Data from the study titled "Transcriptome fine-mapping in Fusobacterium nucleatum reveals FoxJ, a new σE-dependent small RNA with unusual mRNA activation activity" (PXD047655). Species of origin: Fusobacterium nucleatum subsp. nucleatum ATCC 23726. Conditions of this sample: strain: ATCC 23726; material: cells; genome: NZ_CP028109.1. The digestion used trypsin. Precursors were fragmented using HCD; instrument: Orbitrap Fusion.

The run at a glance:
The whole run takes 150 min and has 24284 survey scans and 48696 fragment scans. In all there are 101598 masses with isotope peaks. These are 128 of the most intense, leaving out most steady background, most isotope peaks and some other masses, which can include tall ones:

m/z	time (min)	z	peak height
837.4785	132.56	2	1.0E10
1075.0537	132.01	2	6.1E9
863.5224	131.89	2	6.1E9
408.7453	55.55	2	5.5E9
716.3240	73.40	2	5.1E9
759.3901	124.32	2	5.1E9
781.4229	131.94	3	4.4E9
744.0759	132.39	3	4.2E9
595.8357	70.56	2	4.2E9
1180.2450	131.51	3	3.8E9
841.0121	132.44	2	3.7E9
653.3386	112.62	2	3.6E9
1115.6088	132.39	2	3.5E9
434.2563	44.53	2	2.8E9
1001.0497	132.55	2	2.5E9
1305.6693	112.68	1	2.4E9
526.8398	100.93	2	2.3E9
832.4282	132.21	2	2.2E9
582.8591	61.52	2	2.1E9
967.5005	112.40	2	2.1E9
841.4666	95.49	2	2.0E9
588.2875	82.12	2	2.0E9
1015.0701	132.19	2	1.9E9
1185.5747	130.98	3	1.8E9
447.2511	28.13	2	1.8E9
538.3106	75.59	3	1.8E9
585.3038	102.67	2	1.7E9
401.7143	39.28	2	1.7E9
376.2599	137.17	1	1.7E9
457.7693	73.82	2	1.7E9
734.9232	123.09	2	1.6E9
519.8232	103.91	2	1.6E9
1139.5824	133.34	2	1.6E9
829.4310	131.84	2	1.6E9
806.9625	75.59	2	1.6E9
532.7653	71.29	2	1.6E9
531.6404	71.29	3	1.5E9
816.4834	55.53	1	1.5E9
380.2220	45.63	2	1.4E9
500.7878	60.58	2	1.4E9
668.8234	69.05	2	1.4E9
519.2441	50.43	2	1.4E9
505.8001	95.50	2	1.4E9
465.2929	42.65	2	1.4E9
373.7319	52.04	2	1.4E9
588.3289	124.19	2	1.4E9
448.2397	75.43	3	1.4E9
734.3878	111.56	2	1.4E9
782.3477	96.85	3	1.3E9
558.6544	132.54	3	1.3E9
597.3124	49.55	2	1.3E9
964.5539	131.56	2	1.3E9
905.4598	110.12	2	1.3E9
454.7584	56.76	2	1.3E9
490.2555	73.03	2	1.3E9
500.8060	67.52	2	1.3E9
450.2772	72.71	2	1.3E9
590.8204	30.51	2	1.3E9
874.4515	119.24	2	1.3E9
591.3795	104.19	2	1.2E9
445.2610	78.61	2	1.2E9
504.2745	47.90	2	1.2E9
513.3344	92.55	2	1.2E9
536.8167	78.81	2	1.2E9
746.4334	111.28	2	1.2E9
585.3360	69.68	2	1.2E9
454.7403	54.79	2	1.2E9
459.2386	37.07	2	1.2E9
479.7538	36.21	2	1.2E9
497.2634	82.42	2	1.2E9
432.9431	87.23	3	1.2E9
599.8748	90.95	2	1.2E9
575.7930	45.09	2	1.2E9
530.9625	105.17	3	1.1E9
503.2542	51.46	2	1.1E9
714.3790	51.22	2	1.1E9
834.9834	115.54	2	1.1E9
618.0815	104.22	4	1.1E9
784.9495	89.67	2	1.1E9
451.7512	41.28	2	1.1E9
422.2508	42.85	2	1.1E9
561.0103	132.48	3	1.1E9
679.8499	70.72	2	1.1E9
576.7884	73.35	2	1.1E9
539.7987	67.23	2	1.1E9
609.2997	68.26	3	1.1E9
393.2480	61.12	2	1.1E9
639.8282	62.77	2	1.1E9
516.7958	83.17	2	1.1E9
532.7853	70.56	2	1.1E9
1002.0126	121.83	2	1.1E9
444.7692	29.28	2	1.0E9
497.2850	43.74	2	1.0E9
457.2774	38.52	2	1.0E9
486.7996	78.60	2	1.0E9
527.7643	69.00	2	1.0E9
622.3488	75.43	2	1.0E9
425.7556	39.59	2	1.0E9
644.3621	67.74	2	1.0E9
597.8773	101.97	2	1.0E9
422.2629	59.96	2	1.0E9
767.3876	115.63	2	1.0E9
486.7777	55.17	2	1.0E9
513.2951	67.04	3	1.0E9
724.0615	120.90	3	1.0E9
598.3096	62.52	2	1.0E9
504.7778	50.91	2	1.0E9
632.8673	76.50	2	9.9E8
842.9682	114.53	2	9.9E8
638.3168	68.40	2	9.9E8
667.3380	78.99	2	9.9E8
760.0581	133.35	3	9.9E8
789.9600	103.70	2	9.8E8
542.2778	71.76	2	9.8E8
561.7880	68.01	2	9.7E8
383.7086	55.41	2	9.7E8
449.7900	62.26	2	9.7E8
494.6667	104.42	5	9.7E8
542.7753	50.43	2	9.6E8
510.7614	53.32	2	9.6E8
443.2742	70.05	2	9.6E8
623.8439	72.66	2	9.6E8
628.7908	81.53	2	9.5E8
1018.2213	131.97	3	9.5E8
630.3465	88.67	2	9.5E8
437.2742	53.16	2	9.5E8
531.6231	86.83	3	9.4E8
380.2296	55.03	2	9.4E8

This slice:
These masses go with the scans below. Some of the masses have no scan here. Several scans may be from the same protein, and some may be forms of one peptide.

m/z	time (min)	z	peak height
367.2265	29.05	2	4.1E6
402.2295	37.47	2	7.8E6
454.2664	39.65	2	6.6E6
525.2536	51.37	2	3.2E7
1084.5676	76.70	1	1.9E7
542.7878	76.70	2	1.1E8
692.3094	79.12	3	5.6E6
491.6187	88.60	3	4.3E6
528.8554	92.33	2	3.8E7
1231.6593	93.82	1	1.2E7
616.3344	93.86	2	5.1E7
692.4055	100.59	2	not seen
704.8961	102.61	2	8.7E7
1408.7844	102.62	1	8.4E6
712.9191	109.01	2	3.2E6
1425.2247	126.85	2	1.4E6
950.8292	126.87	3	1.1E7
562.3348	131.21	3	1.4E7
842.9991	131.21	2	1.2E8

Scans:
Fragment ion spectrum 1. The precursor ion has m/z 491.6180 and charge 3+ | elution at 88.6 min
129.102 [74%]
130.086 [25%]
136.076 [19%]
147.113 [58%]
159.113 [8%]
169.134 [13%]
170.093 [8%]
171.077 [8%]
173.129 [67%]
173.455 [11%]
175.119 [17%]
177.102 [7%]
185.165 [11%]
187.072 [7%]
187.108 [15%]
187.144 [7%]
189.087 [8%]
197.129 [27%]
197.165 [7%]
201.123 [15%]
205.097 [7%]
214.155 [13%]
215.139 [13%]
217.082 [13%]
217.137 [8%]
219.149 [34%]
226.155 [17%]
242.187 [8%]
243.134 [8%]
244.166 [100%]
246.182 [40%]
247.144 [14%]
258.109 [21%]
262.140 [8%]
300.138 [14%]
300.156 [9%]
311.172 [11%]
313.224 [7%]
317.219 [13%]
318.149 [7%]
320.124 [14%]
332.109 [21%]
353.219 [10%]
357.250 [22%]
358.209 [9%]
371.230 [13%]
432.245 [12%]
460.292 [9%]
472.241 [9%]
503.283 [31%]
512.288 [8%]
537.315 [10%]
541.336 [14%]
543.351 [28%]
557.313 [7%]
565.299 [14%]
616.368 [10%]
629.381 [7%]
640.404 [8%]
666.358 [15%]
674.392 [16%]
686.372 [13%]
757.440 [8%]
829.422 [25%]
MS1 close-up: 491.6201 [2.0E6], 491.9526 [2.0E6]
Peak identities: 147.113: y1; 244.166: y2; 357.250: y3; 543.351: y5; 674.392: y6; 242.187: b2; 371.230: b3; 686.372: b6; 129.102: y1-H2O; 130.086: y1-NH3; 226.155: y2-H2O; 353.219: b3-H2O; 300.138: internal MSV-H2O; 318.149: internal MSV
Best hit: IKESVELMSVLPK, 0.99

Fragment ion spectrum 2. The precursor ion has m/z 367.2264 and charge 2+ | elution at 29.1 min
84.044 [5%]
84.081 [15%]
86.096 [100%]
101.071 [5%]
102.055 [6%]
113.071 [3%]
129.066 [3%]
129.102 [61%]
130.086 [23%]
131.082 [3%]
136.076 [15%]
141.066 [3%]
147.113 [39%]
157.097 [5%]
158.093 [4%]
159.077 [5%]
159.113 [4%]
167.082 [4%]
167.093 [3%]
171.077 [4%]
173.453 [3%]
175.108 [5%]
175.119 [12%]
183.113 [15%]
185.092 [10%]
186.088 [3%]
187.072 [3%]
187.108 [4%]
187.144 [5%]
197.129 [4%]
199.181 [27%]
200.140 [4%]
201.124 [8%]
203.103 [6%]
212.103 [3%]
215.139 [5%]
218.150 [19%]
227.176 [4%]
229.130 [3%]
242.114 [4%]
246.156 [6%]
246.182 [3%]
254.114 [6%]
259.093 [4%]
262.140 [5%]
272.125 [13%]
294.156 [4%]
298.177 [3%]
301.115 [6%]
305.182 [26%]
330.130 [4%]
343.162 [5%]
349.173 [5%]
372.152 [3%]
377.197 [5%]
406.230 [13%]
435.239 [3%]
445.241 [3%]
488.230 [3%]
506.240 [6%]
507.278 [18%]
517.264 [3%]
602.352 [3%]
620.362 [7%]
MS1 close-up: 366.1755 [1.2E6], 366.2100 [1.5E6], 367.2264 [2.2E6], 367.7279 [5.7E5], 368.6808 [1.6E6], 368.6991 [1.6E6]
Peak identities: 147.113: y1; 218.150: y2; 305.182: y3; 406.230: y4; 507.278: y5; 620.362: y6; 227.176: b2; 129.102: y1-H2O; 130.086: y1-NH3; 200.140: y2-H2O; 201.124: y2-NH3; 602.352: y6-H2O; 199.181: a2; 131.082: internal SA-CO; 141.066: internal SA-H2O; 159.077: internal SA; 175.108: internal TT-CO; 185.092: internal TT-H2O; 187.144: internal LT-CO; 197.129: internal LT-H2O; 203.103: internal TT; 215.139: internal LT; 84.081: immonium K-NH3; 86.096: immonium L/I
Best hit: ILTTSAK, 0.98

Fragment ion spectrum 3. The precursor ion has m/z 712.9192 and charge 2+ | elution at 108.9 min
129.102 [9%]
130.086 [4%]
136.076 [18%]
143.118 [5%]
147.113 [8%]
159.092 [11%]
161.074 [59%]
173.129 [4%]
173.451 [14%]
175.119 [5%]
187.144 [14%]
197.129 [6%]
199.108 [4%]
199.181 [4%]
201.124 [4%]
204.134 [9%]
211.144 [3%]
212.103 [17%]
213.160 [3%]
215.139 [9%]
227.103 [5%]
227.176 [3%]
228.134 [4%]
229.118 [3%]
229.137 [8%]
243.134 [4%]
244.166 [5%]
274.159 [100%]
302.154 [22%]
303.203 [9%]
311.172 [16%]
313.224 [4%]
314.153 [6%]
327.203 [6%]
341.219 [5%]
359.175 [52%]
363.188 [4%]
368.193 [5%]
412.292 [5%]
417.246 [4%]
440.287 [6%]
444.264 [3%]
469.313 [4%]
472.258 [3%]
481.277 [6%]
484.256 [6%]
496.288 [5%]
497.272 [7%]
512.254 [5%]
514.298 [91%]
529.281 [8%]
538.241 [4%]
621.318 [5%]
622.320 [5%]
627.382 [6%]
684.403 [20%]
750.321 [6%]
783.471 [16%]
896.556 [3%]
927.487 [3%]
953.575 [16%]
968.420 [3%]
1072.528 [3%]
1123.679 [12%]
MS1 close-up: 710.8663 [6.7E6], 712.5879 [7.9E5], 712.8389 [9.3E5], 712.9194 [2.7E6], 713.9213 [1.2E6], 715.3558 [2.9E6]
Peak identities: 147.113: y1; 204.134: y2; 303.203: y3; 417.246: y4; 514.298: y5; 627.382: y6; 684.403: y7; 783.471: y8; 896.556: y9; 953.575: y10; 1123.679: y12; 302.154: b2; 359.175: b3; 472.258: b4; 529.281: b5; 129.102: y1-H2O; 130.086: y1-NH3; 497.272: y5-NH3; 161.074: a1; 274.159: a2; 444.264: a4; 211.144: internal LP; 212.103: internal PN; 213.160: internal IV; 228.134: internal GIG; 311.172: internal PNV; 327.203: internal GIVG; 341.219: internal IGIG; 368.193: internal PNVG
Best hit: [Carbamidomethyl]-MIGIGIVGLPNVGK, 0.70 or something else, 0.30

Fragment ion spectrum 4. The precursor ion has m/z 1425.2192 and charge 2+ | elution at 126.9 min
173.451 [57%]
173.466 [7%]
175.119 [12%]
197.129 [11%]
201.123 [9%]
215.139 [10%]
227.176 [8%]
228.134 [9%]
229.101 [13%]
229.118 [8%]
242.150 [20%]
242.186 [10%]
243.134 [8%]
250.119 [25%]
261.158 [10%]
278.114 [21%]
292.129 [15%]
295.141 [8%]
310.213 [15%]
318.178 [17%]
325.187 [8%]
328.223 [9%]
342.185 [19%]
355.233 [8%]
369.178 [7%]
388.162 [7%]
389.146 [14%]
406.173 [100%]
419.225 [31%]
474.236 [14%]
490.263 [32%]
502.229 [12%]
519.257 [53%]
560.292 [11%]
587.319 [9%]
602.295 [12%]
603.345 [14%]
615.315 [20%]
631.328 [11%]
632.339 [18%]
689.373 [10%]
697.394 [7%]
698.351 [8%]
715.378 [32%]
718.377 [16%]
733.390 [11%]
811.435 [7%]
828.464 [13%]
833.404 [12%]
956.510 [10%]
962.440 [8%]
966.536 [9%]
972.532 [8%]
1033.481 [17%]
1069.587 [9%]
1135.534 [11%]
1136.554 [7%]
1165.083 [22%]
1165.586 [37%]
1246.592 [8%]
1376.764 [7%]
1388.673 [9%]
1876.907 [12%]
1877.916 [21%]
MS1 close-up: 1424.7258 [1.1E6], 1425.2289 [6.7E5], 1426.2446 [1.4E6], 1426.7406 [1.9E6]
Peak identities: no ion series assigned
Best hit: no reliable match

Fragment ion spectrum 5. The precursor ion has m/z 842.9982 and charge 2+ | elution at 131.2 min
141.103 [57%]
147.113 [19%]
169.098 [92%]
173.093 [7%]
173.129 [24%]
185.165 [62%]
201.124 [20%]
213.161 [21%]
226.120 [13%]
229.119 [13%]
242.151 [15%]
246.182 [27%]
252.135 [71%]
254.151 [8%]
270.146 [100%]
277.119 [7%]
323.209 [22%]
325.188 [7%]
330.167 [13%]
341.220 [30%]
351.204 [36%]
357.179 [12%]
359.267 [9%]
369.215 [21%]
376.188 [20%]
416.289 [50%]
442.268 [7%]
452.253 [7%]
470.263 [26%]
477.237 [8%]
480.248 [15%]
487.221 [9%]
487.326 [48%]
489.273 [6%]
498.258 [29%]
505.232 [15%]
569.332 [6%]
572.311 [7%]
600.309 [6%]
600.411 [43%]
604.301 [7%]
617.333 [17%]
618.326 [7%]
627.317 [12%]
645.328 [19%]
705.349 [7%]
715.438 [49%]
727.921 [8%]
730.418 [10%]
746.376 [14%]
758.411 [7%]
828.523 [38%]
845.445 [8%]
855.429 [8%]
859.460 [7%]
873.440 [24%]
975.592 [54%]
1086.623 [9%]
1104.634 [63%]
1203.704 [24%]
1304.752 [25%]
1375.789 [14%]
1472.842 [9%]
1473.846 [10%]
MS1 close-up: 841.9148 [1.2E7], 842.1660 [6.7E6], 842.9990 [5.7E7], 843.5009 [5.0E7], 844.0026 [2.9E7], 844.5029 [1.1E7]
Peak identities: 147.113: y1; 246.182: y2; 359.267: y3; 416.289: y4; 487.326: y5; 600.411: y6; 715.438: y7; 828.523: y8; 975.592: y9; 1104.634: y10; 1203.704: y11; 1304.752: y12; 1375.789: y13; 1472.842: y14; 213.161: b2; 1086.623: y10-H2O; 727.921: y14-H2O 2+; 185.165: a2; 242.151: internal IAG; 252.135: internal PAT-H2O; 270.146: internal PAT; 330.167: internal TVE; 341.220: internal AGLV; 357.179: internal DIAG; 369.215: internal VPAT; 376.188: internal VEF; 477.237: internal TVEF; 489.273: internal VEFI; 498.258: internal PATVE; 505.232: internal EFID; 645.328: internal PATVEF; 1473.846: y14 isotope
Best hit: IVPATVEFIDIAGLVK, 0.99

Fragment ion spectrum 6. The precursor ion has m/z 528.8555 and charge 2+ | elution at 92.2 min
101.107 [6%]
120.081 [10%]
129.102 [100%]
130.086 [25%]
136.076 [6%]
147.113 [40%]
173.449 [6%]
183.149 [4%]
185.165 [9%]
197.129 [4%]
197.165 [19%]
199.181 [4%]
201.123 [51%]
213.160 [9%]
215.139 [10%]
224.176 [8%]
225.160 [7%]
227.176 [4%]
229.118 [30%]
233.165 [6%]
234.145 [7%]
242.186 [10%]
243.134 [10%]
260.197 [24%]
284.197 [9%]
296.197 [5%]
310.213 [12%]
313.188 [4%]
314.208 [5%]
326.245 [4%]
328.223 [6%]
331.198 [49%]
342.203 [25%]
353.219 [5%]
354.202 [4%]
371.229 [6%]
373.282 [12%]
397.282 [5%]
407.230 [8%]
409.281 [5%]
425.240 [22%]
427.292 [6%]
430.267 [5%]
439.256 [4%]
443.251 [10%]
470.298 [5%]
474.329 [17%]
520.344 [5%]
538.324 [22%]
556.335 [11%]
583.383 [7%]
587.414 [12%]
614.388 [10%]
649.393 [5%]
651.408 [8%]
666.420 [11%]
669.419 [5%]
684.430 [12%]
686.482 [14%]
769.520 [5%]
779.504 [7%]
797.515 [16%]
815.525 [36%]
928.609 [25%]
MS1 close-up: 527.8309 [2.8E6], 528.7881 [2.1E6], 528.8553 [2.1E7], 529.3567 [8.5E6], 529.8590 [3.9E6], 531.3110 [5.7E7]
Peak identities: 147.113: y1; 260.197: y2; 373.282: y3; 474.329: y4; 587.414: y5; 686.482: y6; 815.525: y7; 928.609: y8; 242.186: b2; 371.229: b3; 470.298: b4; 583.383: b5; 684.430: b6; 797.515: b7; 129.102: y1-H2O; 130.086: y1-NH3; 224.176: b2-H2O; 225.160: b2-NH3; 353.219: b3-H2O; 354.202: b3-NH3; 666.420: b6-H2O; 779.504: b7-H2O; 101.107: a1; 769.520: a7; 520.344: prec-NH3 2+; 296.197: internal VLT-H2O; 310.213: internal LTL-H2O; 314.208: internal VLT; 328.223: internal LTL; 427.292: internal VLTL; 443.251: internal EVLT
Best hit: KLEVLTLLK, 0.99
Likely interfering peptide: DILVLAVPSK, 2+, precursor 527.83. Ions: 229.118: b2; 234.145: y2; 331.198: y3; 342.203: b3; 430.267: y4; 614.388: y6

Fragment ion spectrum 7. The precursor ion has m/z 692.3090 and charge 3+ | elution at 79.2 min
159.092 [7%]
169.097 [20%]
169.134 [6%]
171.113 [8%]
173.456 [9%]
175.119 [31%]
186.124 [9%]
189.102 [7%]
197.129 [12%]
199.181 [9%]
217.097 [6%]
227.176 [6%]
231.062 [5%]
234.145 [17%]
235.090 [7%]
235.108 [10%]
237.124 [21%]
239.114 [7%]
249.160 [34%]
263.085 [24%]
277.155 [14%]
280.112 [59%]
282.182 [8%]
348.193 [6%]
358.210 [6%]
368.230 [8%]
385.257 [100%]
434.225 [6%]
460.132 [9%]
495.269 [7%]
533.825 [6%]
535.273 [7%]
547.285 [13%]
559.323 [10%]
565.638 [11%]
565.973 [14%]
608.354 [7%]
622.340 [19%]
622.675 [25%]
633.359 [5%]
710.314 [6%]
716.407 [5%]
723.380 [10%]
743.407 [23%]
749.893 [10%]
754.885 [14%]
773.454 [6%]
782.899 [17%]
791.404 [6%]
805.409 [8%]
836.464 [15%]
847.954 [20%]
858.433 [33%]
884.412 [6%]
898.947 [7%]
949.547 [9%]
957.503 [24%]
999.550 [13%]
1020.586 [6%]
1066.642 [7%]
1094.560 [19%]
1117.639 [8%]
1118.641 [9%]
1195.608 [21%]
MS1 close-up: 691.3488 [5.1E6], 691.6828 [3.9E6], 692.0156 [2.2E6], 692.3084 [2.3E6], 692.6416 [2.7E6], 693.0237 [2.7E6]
Peak identities: 175.119: y1; 385.257: y3; 743.407: y7; 858.433: y8; 957.503: y9; 1094.560: y10; 1195.608: y11; 884.412: y16 2+; 368.230: y3-NH3; 280.112: a2; 460.132: internal DDDN
Best hit: C[Carbamidomethyl]FDDDNITHVDGSVDPLR, 0.90
Likely interfering peptide: LYAAAGAEYRNWAVTAESK, 3+, precursor 691.01. Ions: 234.145: y2; 277.155: b2; 348.193: b3; 434.225: y4; 535.273: y5; 547.285: b6

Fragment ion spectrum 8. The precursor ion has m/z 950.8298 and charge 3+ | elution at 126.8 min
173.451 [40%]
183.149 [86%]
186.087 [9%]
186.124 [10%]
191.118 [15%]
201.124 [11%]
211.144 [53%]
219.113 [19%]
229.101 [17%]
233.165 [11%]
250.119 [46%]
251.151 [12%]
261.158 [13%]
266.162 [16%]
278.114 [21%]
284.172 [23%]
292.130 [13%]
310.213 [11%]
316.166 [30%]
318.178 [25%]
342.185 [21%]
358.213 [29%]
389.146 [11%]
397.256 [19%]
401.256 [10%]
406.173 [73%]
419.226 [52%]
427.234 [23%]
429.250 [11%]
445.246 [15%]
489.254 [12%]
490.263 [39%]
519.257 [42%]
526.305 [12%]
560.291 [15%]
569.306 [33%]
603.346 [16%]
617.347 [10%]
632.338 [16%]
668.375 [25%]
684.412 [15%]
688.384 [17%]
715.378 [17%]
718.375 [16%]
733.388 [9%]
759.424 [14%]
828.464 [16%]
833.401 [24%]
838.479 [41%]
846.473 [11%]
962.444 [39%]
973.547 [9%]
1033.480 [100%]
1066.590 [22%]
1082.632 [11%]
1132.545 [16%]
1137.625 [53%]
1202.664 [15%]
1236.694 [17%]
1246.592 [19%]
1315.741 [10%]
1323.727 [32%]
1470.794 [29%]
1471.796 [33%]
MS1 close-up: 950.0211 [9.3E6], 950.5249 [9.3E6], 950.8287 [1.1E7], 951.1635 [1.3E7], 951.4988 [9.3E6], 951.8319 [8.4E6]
Peak identities: 261.158: y2; 318.178: y3; 419.226: y4; 490.263: y5; 603.346: y6; 718.375: y7; 833.401: y8; 962.444: y9; 1033.480: y10; 1132.545: y11; 1246.592: y12; 278.114: b2; 406.173: b3; 519.257: b4; 632.338: b5; 733.388: b6; 846.473: b7; 1202.664: b10; 1315.741: b11; 389.146: b3-NH3; 715.378: b6-H2O; 828.464: b7-H2O; 250.119: a2; 186.087: internal AN; 191.118: internal FA-CO; 219.113: internal FA; 229.101: internal PM; 292.130: internal YQ; 342.185: internal PMI; 489.254: internal PMIF; 560.291: internal PMIFA
Best hit: NYQLLTLKPMIFAANVAEDDLATGNK, 0.99

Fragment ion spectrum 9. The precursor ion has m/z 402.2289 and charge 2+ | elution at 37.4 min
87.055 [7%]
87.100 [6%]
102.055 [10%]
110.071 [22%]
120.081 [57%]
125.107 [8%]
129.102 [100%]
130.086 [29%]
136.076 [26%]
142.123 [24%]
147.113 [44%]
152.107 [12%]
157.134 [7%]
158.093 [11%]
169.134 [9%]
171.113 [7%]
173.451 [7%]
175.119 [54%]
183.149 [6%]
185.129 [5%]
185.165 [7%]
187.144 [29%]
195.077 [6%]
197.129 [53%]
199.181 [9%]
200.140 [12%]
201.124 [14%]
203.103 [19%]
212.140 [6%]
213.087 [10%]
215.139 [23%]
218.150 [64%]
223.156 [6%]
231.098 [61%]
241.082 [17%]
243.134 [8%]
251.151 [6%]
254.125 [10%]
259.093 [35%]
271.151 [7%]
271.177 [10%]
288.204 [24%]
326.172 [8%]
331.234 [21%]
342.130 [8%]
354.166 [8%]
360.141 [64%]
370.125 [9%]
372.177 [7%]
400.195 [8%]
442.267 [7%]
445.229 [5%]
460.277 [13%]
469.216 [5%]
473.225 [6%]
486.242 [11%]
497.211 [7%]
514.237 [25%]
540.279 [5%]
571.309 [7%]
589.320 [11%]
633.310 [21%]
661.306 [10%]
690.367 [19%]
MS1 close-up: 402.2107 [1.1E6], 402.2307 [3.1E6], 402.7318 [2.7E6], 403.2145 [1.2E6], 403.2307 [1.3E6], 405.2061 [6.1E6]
Peak identities: 147.113: y1; 218.150: y2; 331.234: y3; 460.277: y4; 589.320: y5; 690.367: y6; 215.139: b2; 473.225: b4; 129.102: y1-H2O; 130.086: y1-NH3; 200.140: y2-H2O; 201.124: y2-NH3; 442.267: y4-H2O; 571.309: y5-H2O; 197.129: b2-H2O; 326.172: b3-H2O; 187.144: a2; 445.229: a4; 342.130: internal TEE-H2O; 354.166: internal EEI-H2O; 360.141: internal TEE; 372.177: internal EEI; 102.055: immonium E
Best hit: LTEEIAK, 0.99

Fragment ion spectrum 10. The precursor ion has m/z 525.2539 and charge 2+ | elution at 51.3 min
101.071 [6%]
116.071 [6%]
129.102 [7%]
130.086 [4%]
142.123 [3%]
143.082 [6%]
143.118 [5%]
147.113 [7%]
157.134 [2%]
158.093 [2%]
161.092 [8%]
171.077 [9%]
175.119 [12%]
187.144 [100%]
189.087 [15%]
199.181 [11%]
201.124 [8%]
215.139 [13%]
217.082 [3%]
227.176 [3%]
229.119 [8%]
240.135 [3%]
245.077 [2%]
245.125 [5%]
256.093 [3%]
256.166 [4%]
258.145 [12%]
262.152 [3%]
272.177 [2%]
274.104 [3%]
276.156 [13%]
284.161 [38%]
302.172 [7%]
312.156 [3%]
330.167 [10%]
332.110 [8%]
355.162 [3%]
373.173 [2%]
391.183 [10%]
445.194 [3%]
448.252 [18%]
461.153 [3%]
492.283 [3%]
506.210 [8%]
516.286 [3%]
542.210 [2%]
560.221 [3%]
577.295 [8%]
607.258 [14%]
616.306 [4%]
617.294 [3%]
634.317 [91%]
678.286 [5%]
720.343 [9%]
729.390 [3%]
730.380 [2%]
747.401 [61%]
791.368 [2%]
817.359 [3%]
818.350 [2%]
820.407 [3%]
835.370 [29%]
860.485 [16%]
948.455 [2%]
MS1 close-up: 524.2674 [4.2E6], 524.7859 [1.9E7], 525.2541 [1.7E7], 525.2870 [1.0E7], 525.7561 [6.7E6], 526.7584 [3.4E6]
Peak identities: 147.113: y1; 276.156: y2; 391.183: y3; 506.210: y4; 607.258: y5; 720.343: y6; 835.370: y7; 948.455: y8; 215.139: b2; 330.167: b3; 129.102: y1-H2O; 130.086: y1-NH3; 258.145: y2-H2O; 373.173: y3-H2O; 817.359: y7-H2O; 818.350: y7-NH3; 312.156: b3-H2O; 187.144: a2; 302.172: a3; 332.110: internal TDD; 445.194: internal DLTD; 461.153: internal TDDE
Best hit: TLDLTDDEK, 0.99
Likely interfering peptide: STIIGESVSR, 2+, precursor 524.78. Ions: 175.119: y1; 189.087: b2; 262.152: y2; 448.252: y4; 577.295: y5; 634.317: y6; 747.401: y7; 860.485: y8

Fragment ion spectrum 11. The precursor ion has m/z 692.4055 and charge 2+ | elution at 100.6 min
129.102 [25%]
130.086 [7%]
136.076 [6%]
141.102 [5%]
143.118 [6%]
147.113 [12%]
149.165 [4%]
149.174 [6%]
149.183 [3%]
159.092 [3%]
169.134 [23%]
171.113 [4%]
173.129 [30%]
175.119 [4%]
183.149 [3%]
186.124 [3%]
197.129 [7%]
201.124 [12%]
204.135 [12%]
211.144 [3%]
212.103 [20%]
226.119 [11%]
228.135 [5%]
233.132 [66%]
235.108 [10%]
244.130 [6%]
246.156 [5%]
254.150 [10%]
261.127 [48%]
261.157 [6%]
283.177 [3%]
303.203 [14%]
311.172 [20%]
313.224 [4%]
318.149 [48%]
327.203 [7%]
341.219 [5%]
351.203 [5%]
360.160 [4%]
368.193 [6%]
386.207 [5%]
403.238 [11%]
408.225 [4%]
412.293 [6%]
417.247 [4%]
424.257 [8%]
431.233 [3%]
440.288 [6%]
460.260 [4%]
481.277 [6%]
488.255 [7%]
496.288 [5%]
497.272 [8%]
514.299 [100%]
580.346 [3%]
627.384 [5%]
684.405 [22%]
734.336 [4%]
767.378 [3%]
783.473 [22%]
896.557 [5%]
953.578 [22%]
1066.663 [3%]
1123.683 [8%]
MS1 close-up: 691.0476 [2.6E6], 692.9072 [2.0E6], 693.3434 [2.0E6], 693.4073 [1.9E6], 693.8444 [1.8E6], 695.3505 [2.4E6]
Peak identities: 147.113: y1; 204.135: y2; 303.203: y3; 417.247: y4; 514.299: y5; 627.384: y6; 684.405: y7; 783.473: y8; 896.557: y9; 953.578: y10; 1066.663: y11; 1123.683: y12; 261.127: b2; 318.149: b3; 431.233: b4; 488.255: b5; 129.102: y1-H2O; 130.086: y1-NH3; 186.124: y2-H2O; 497.272: y5-NH3; 197.129: b2-CH4SO; 254.150: b3-CH4SO; 424.257: b5-CH4SO; 233.132: a2; 403.238: a4; 460.260: a5; 143.118: internal IG-CO; 171.113: internal IG; 183.149: internal LP-CO; 211.144: internal LP; 212.103: internal PN; 228.135: internal GIG; 311.172: internal PNV; 327.203: internal GIVG; 341.219: internal IGIG; 368.193: internal PNVG
Best hit: M[Oxidation]IGIGIVGLPNVGK, 0.99

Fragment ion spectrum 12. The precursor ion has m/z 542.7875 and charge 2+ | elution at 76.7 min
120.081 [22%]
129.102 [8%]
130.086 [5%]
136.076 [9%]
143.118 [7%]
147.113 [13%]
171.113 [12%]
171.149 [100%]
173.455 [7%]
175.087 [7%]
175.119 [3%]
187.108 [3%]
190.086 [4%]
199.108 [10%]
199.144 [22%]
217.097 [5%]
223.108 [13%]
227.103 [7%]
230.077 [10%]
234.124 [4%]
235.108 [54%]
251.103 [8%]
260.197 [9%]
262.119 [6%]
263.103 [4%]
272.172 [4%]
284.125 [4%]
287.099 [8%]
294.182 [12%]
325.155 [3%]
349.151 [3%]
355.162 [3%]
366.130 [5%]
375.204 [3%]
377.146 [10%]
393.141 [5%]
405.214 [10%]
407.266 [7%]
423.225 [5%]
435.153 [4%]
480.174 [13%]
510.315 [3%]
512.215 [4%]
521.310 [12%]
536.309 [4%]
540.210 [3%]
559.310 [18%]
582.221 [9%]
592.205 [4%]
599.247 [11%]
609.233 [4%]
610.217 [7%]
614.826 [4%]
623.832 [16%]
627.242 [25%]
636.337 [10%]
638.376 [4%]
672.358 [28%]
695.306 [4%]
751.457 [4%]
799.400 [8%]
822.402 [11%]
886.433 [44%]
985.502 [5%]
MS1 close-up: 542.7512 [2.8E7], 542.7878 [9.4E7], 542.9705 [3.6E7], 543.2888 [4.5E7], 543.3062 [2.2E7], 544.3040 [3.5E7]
Peak identities: 147.113: y1; 260.197: y2; 407.266: y3; 521.310: y4; 636.337: y5; 799.400: y6; 886.433: y7; 985.502: y8; 199.144: b2; 129.102: y1-H2O; 130.086: y1-NH3; 171.149: a2; 366.130: internal SYD; 375.204: internal NFI; 377.146: internal DNF; 393.141: internal YDN; 480.174: internal SYDN; 540.210: internal YDNF; 120.081: immonium F; 136.076: immonium Y
Best hit: VVSYDNFIK, 0.99

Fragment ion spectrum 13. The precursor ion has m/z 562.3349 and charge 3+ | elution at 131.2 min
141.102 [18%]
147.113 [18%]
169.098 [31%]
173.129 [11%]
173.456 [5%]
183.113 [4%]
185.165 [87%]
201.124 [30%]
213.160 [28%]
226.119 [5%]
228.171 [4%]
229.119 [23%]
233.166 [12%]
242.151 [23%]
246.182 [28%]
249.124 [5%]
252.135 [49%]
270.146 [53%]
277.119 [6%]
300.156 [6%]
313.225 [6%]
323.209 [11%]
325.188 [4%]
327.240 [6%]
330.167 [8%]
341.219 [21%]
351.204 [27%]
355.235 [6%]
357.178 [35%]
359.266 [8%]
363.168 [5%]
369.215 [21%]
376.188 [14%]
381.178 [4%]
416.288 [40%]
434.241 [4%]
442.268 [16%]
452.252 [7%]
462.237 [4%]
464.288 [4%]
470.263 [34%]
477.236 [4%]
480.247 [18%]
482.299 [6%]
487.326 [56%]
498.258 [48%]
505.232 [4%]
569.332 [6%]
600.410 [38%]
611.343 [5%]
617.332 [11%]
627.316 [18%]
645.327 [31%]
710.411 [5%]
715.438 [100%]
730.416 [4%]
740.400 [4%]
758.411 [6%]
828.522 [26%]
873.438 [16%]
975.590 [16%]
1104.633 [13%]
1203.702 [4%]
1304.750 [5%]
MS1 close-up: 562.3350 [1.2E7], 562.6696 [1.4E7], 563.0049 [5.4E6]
Same neutral mass as scan 5, in a different charge state and at about the same time. Recurring here: that scan's y5, y6, y7, y8, y9, y10, y11 and y12.
Peak identities: 147.113: y1; 246.182: y2; 359.266: y3; 416.288: y4; 487.326: y5; 600.410: y6; 715.438: y7; 828.522: y8; 975.590: y9; 1104.633: y10; 1203.702: y11; 1304.750: y12; 213.160: b2; 482.299: b5; 710.411: b7; 228.171: y2-H2O; 464.288: b5-H2O; 185.165: a2; 141.102: internal PA-CO; 169.098: internal PA; 173.129: internal TV-CO; 183.113: internal TV-H2O; 201.124: internal TV; 229.119: internal VE; 242.151: internal IAG; 249.124: internal EF-CO; 252.135: internal PAT-H2O; 270.146: internal PAT; 277.119: internal EF; 300.156: internal DIA; 330.167: internal TVE; 341.219: internal AGLV; 355.235: internal IAGL; 357.178: internal DIAG; 369.215: internal VPAT; 376.188: internal VEF; 477.236: internal TVEF; 498.258: internal PATVE; 505.232: internal EFID; 645.327: internal PATVEF
Best hit: IVPATVEFIDIAGLVK, 0.99

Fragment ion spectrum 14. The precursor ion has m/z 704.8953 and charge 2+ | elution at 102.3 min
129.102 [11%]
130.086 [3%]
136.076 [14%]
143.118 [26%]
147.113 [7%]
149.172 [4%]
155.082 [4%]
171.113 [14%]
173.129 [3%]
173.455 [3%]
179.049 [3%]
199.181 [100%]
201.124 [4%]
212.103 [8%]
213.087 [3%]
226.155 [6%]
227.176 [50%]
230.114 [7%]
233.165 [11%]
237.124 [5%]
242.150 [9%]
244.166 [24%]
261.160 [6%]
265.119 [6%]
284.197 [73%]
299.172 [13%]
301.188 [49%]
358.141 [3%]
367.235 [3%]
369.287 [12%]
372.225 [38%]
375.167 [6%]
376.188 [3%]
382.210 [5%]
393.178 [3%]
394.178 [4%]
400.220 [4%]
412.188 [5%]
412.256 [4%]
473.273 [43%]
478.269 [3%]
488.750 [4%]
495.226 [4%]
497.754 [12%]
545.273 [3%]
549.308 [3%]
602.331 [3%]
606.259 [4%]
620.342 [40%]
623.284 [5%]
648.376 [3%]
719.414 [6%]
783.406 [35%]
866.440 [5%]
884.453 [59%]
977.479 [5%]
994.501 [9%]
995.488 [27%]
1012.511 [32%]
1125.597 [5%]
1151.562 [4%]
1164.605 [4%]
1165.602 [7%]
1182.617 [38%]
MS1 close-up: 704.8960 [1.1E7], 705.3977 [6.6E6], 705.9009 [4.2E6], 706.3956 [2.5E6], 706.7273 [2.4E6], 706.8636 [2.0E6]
Peak identities: 147.113: y1; 244.166: y2; 301.188: y3; 372.225: y4; 473.273: y5; 620.342: y6; 783.406: y7; 884.453: y8; 1012.511: y9; 1125.597: y10; 1182.617: y11; 227.176: b2; 284.197: b3; 129.102: y1-H2O; 130.086: y1-NH3; 226.155: y2-H2O; 602.331: y6-H2O; 866.440: y8-H2O; 994.501: y9-H2O; 995.488: y9-NH3; 497.754: y9-H2O 2+; 1164.605: y11-H2O; 199.181: a2; 143.118: internal LG-CO; 155.082: internal GP; 171.113: internal LG; 212.103: internal QT-H2O; 230.114: internal QT; 237.124: internal TY-CO; 242.150: internal LQ; 265.119: internal TY; 299.172: internal GLQ; 375.167: internal QTY-H2O; 393.178: internal QTY; 394.178: internal TYF-H2O; 400.220: internal GLQT; 412.188: internal TYF; 412.256: internal LGLQ; 136.076: immonium Y
Best hit: LLGLQTYFTAGPK, 0.99

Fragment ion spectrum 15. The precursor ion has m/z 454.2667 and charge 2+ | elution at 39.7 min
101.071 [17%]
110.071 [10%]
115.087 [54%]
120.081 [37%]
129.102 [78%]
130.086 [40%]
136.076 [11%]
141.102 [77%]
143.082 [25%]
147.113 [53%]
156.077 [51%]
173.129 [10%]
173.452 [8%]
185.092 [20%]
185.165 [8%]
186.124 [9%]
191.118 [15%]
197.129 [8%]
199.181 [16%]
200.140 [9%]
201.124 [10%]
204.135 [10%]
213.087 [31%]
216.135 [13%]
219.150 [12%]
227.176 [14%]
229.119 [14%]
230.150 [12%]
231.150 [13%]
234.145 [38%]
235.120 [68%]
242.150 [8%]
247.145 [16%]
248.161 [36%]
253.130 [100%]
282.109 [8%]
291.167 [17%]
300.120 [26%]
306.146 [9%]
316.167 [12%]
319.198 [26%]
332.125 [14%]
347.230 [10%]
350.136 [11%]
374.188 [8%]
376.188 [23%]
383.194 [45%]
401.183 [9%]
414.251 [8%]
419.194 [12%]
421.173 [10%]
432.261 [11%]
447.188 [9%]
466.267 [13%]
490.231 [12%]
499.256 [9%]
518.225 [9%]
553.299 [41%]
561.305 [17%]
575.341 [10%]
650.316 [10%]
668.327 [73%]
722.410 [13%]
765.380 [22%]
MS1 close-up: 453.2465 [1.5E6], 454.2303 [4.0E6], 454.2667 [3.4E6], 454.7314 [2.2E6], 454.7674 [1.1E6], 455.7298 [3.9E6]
Peak identities: 147.113: y1; 248.161: y2; 347.230: y3; 722.410: y6; 186.124: b2; 561.305: b5; 129.102: y1-H2O; 130.086: y1-NH3; 230.150: y2-H2O; 120.081: immonium F
Best hit: KGLDFVTK, 0.50 or something else, 0.50

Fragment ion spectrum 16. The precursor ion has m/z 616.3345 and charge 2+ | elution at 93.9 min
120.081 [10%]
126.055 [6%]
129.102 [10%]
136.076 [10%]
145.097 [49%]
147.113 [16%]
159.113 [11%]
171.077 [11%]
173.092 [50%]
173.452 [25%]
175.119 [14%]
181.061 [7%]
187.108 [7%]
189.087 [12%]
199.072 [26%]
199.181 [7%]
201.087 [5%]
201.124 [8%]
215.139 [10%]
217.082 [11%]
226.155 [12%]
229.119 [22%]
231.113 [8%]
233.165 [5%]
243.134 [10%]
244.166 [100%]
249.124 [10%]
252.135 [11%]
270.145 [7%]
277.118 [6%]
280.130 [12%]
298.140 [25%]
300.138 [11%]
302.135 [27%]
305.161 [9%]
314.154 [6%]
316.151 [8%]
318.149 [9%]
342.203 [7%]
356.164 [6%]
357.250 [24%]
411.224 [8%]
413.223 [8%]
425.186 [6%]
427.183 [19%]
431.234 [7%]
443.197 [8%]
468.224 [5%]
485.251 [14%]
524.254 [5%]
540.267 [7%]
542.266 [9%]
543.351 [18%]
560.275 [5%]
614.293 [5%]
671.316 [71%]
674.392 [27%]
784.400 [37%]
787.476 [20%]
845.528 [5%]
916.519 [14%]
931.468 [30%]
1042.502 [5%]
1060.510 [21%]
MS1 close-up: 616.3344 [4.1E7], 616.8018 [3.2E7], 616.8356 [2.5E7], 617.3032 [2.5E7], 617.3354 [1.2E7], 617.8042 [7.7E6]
Relative to scan 1, the neutral mass is about 241.18 Da lighter. The peaks in common include scan 1's y1, y2, y3, y5 and y6.
Peak identities: 147.113: y1; 244.166: y2; 357.250: y3; 543.351: y5; 674.392: y6; 787.476: y7; 916.519: y8; 217.082: b2; 316.151: b3; 129.102: y1-H2O; 226.155: y2-H2O; 199.072: b2-H2O; 298.140: b3-H2O; 427.183: b4-H2O; 540.267: b5-H2O; 189.087: a2; 300.138: internal MSV-H2O; 318.149: internal MSV; 342.203: internal VEL; 431.234: internal LMSV
Best hit: ESVELMSVLPK, 0.99
Likely interfering peptide: TAEFIGEYFR, 2+, precursor 616.80. Ions: 173.092: b2; 175.119: y1; 302.135: b3; 485.251: y3; 614.293: y4; 671.316: y5; 784.400: y6; 931.468: y7; 1060.510: y8

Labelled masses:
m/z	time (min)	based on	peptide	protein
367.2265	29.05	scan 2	ILTTSAK	folE
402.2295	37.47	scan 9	LTEEIAK	folE
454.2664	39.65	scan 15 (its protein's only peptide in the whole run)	KGLDFVTK (uncertain)	YtxH domain-containing protein (A0A2N6TI19), if the peptide is right (rests on one peptide)
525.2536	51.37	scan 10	TLDLTDDEK	ychF
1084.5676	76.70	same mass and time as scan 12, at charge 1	VVSYDNFIK	ychF
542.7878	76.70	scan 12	VVSYDNFIK	ychF
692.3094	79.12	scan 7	C[Carbamidomethyl]FDDDNITHVDGSVDPLR	ychF
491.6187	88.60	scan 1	IKESVELMSVLPK	ychF
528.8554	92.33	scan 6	KLEVLTLLK	folE
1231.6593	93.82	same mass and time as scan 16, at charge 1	ESVELMSVLPK	ychF
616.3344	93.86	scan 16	ESVELMSVLPK	ychF
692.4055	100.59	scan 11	M[Oxidation]IGIGIVGLPNVGK	ychF
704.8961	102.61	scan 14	LLGLQTYFTAGPK	ychF
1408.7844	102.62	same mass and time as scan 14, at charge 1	LLGLQTYFTAGPK	ychF
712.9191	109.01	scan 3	[Carbamidomethyl]-MIGIGIVGLPNVGK (uncertain)	ychF, if the peptide is right
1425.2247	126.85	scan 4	not assigned	-
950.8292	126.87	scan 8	NYQLLTLKPMIFAANVAEDDLATGNK	ychF
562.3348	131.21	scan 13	IVPATVEFIDIAGLVK	ychF
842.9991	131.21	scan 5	IVPATVEFIDIAGLVK	ychF

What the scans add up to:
- Scans 1, 5, 7, 8, 10, 11, 12, 13, 14 and 16: 9 peptides of Ribosome-binding ATPase YchF (ychF, D5RB30). These scans cover residues 1-14, 63-78, 106-123, 155-167, 180-188, 193-218, 277-289 and 322-330 of its 364 residues. Scan 3 may belong here too.
- Scans 2, 6 and 9: 3 peptides of GTP cyclohydrolase 1 (folE, Q8RH43). These scans cover residues 123-129, 163-169 and 179-187 of its 187 residues.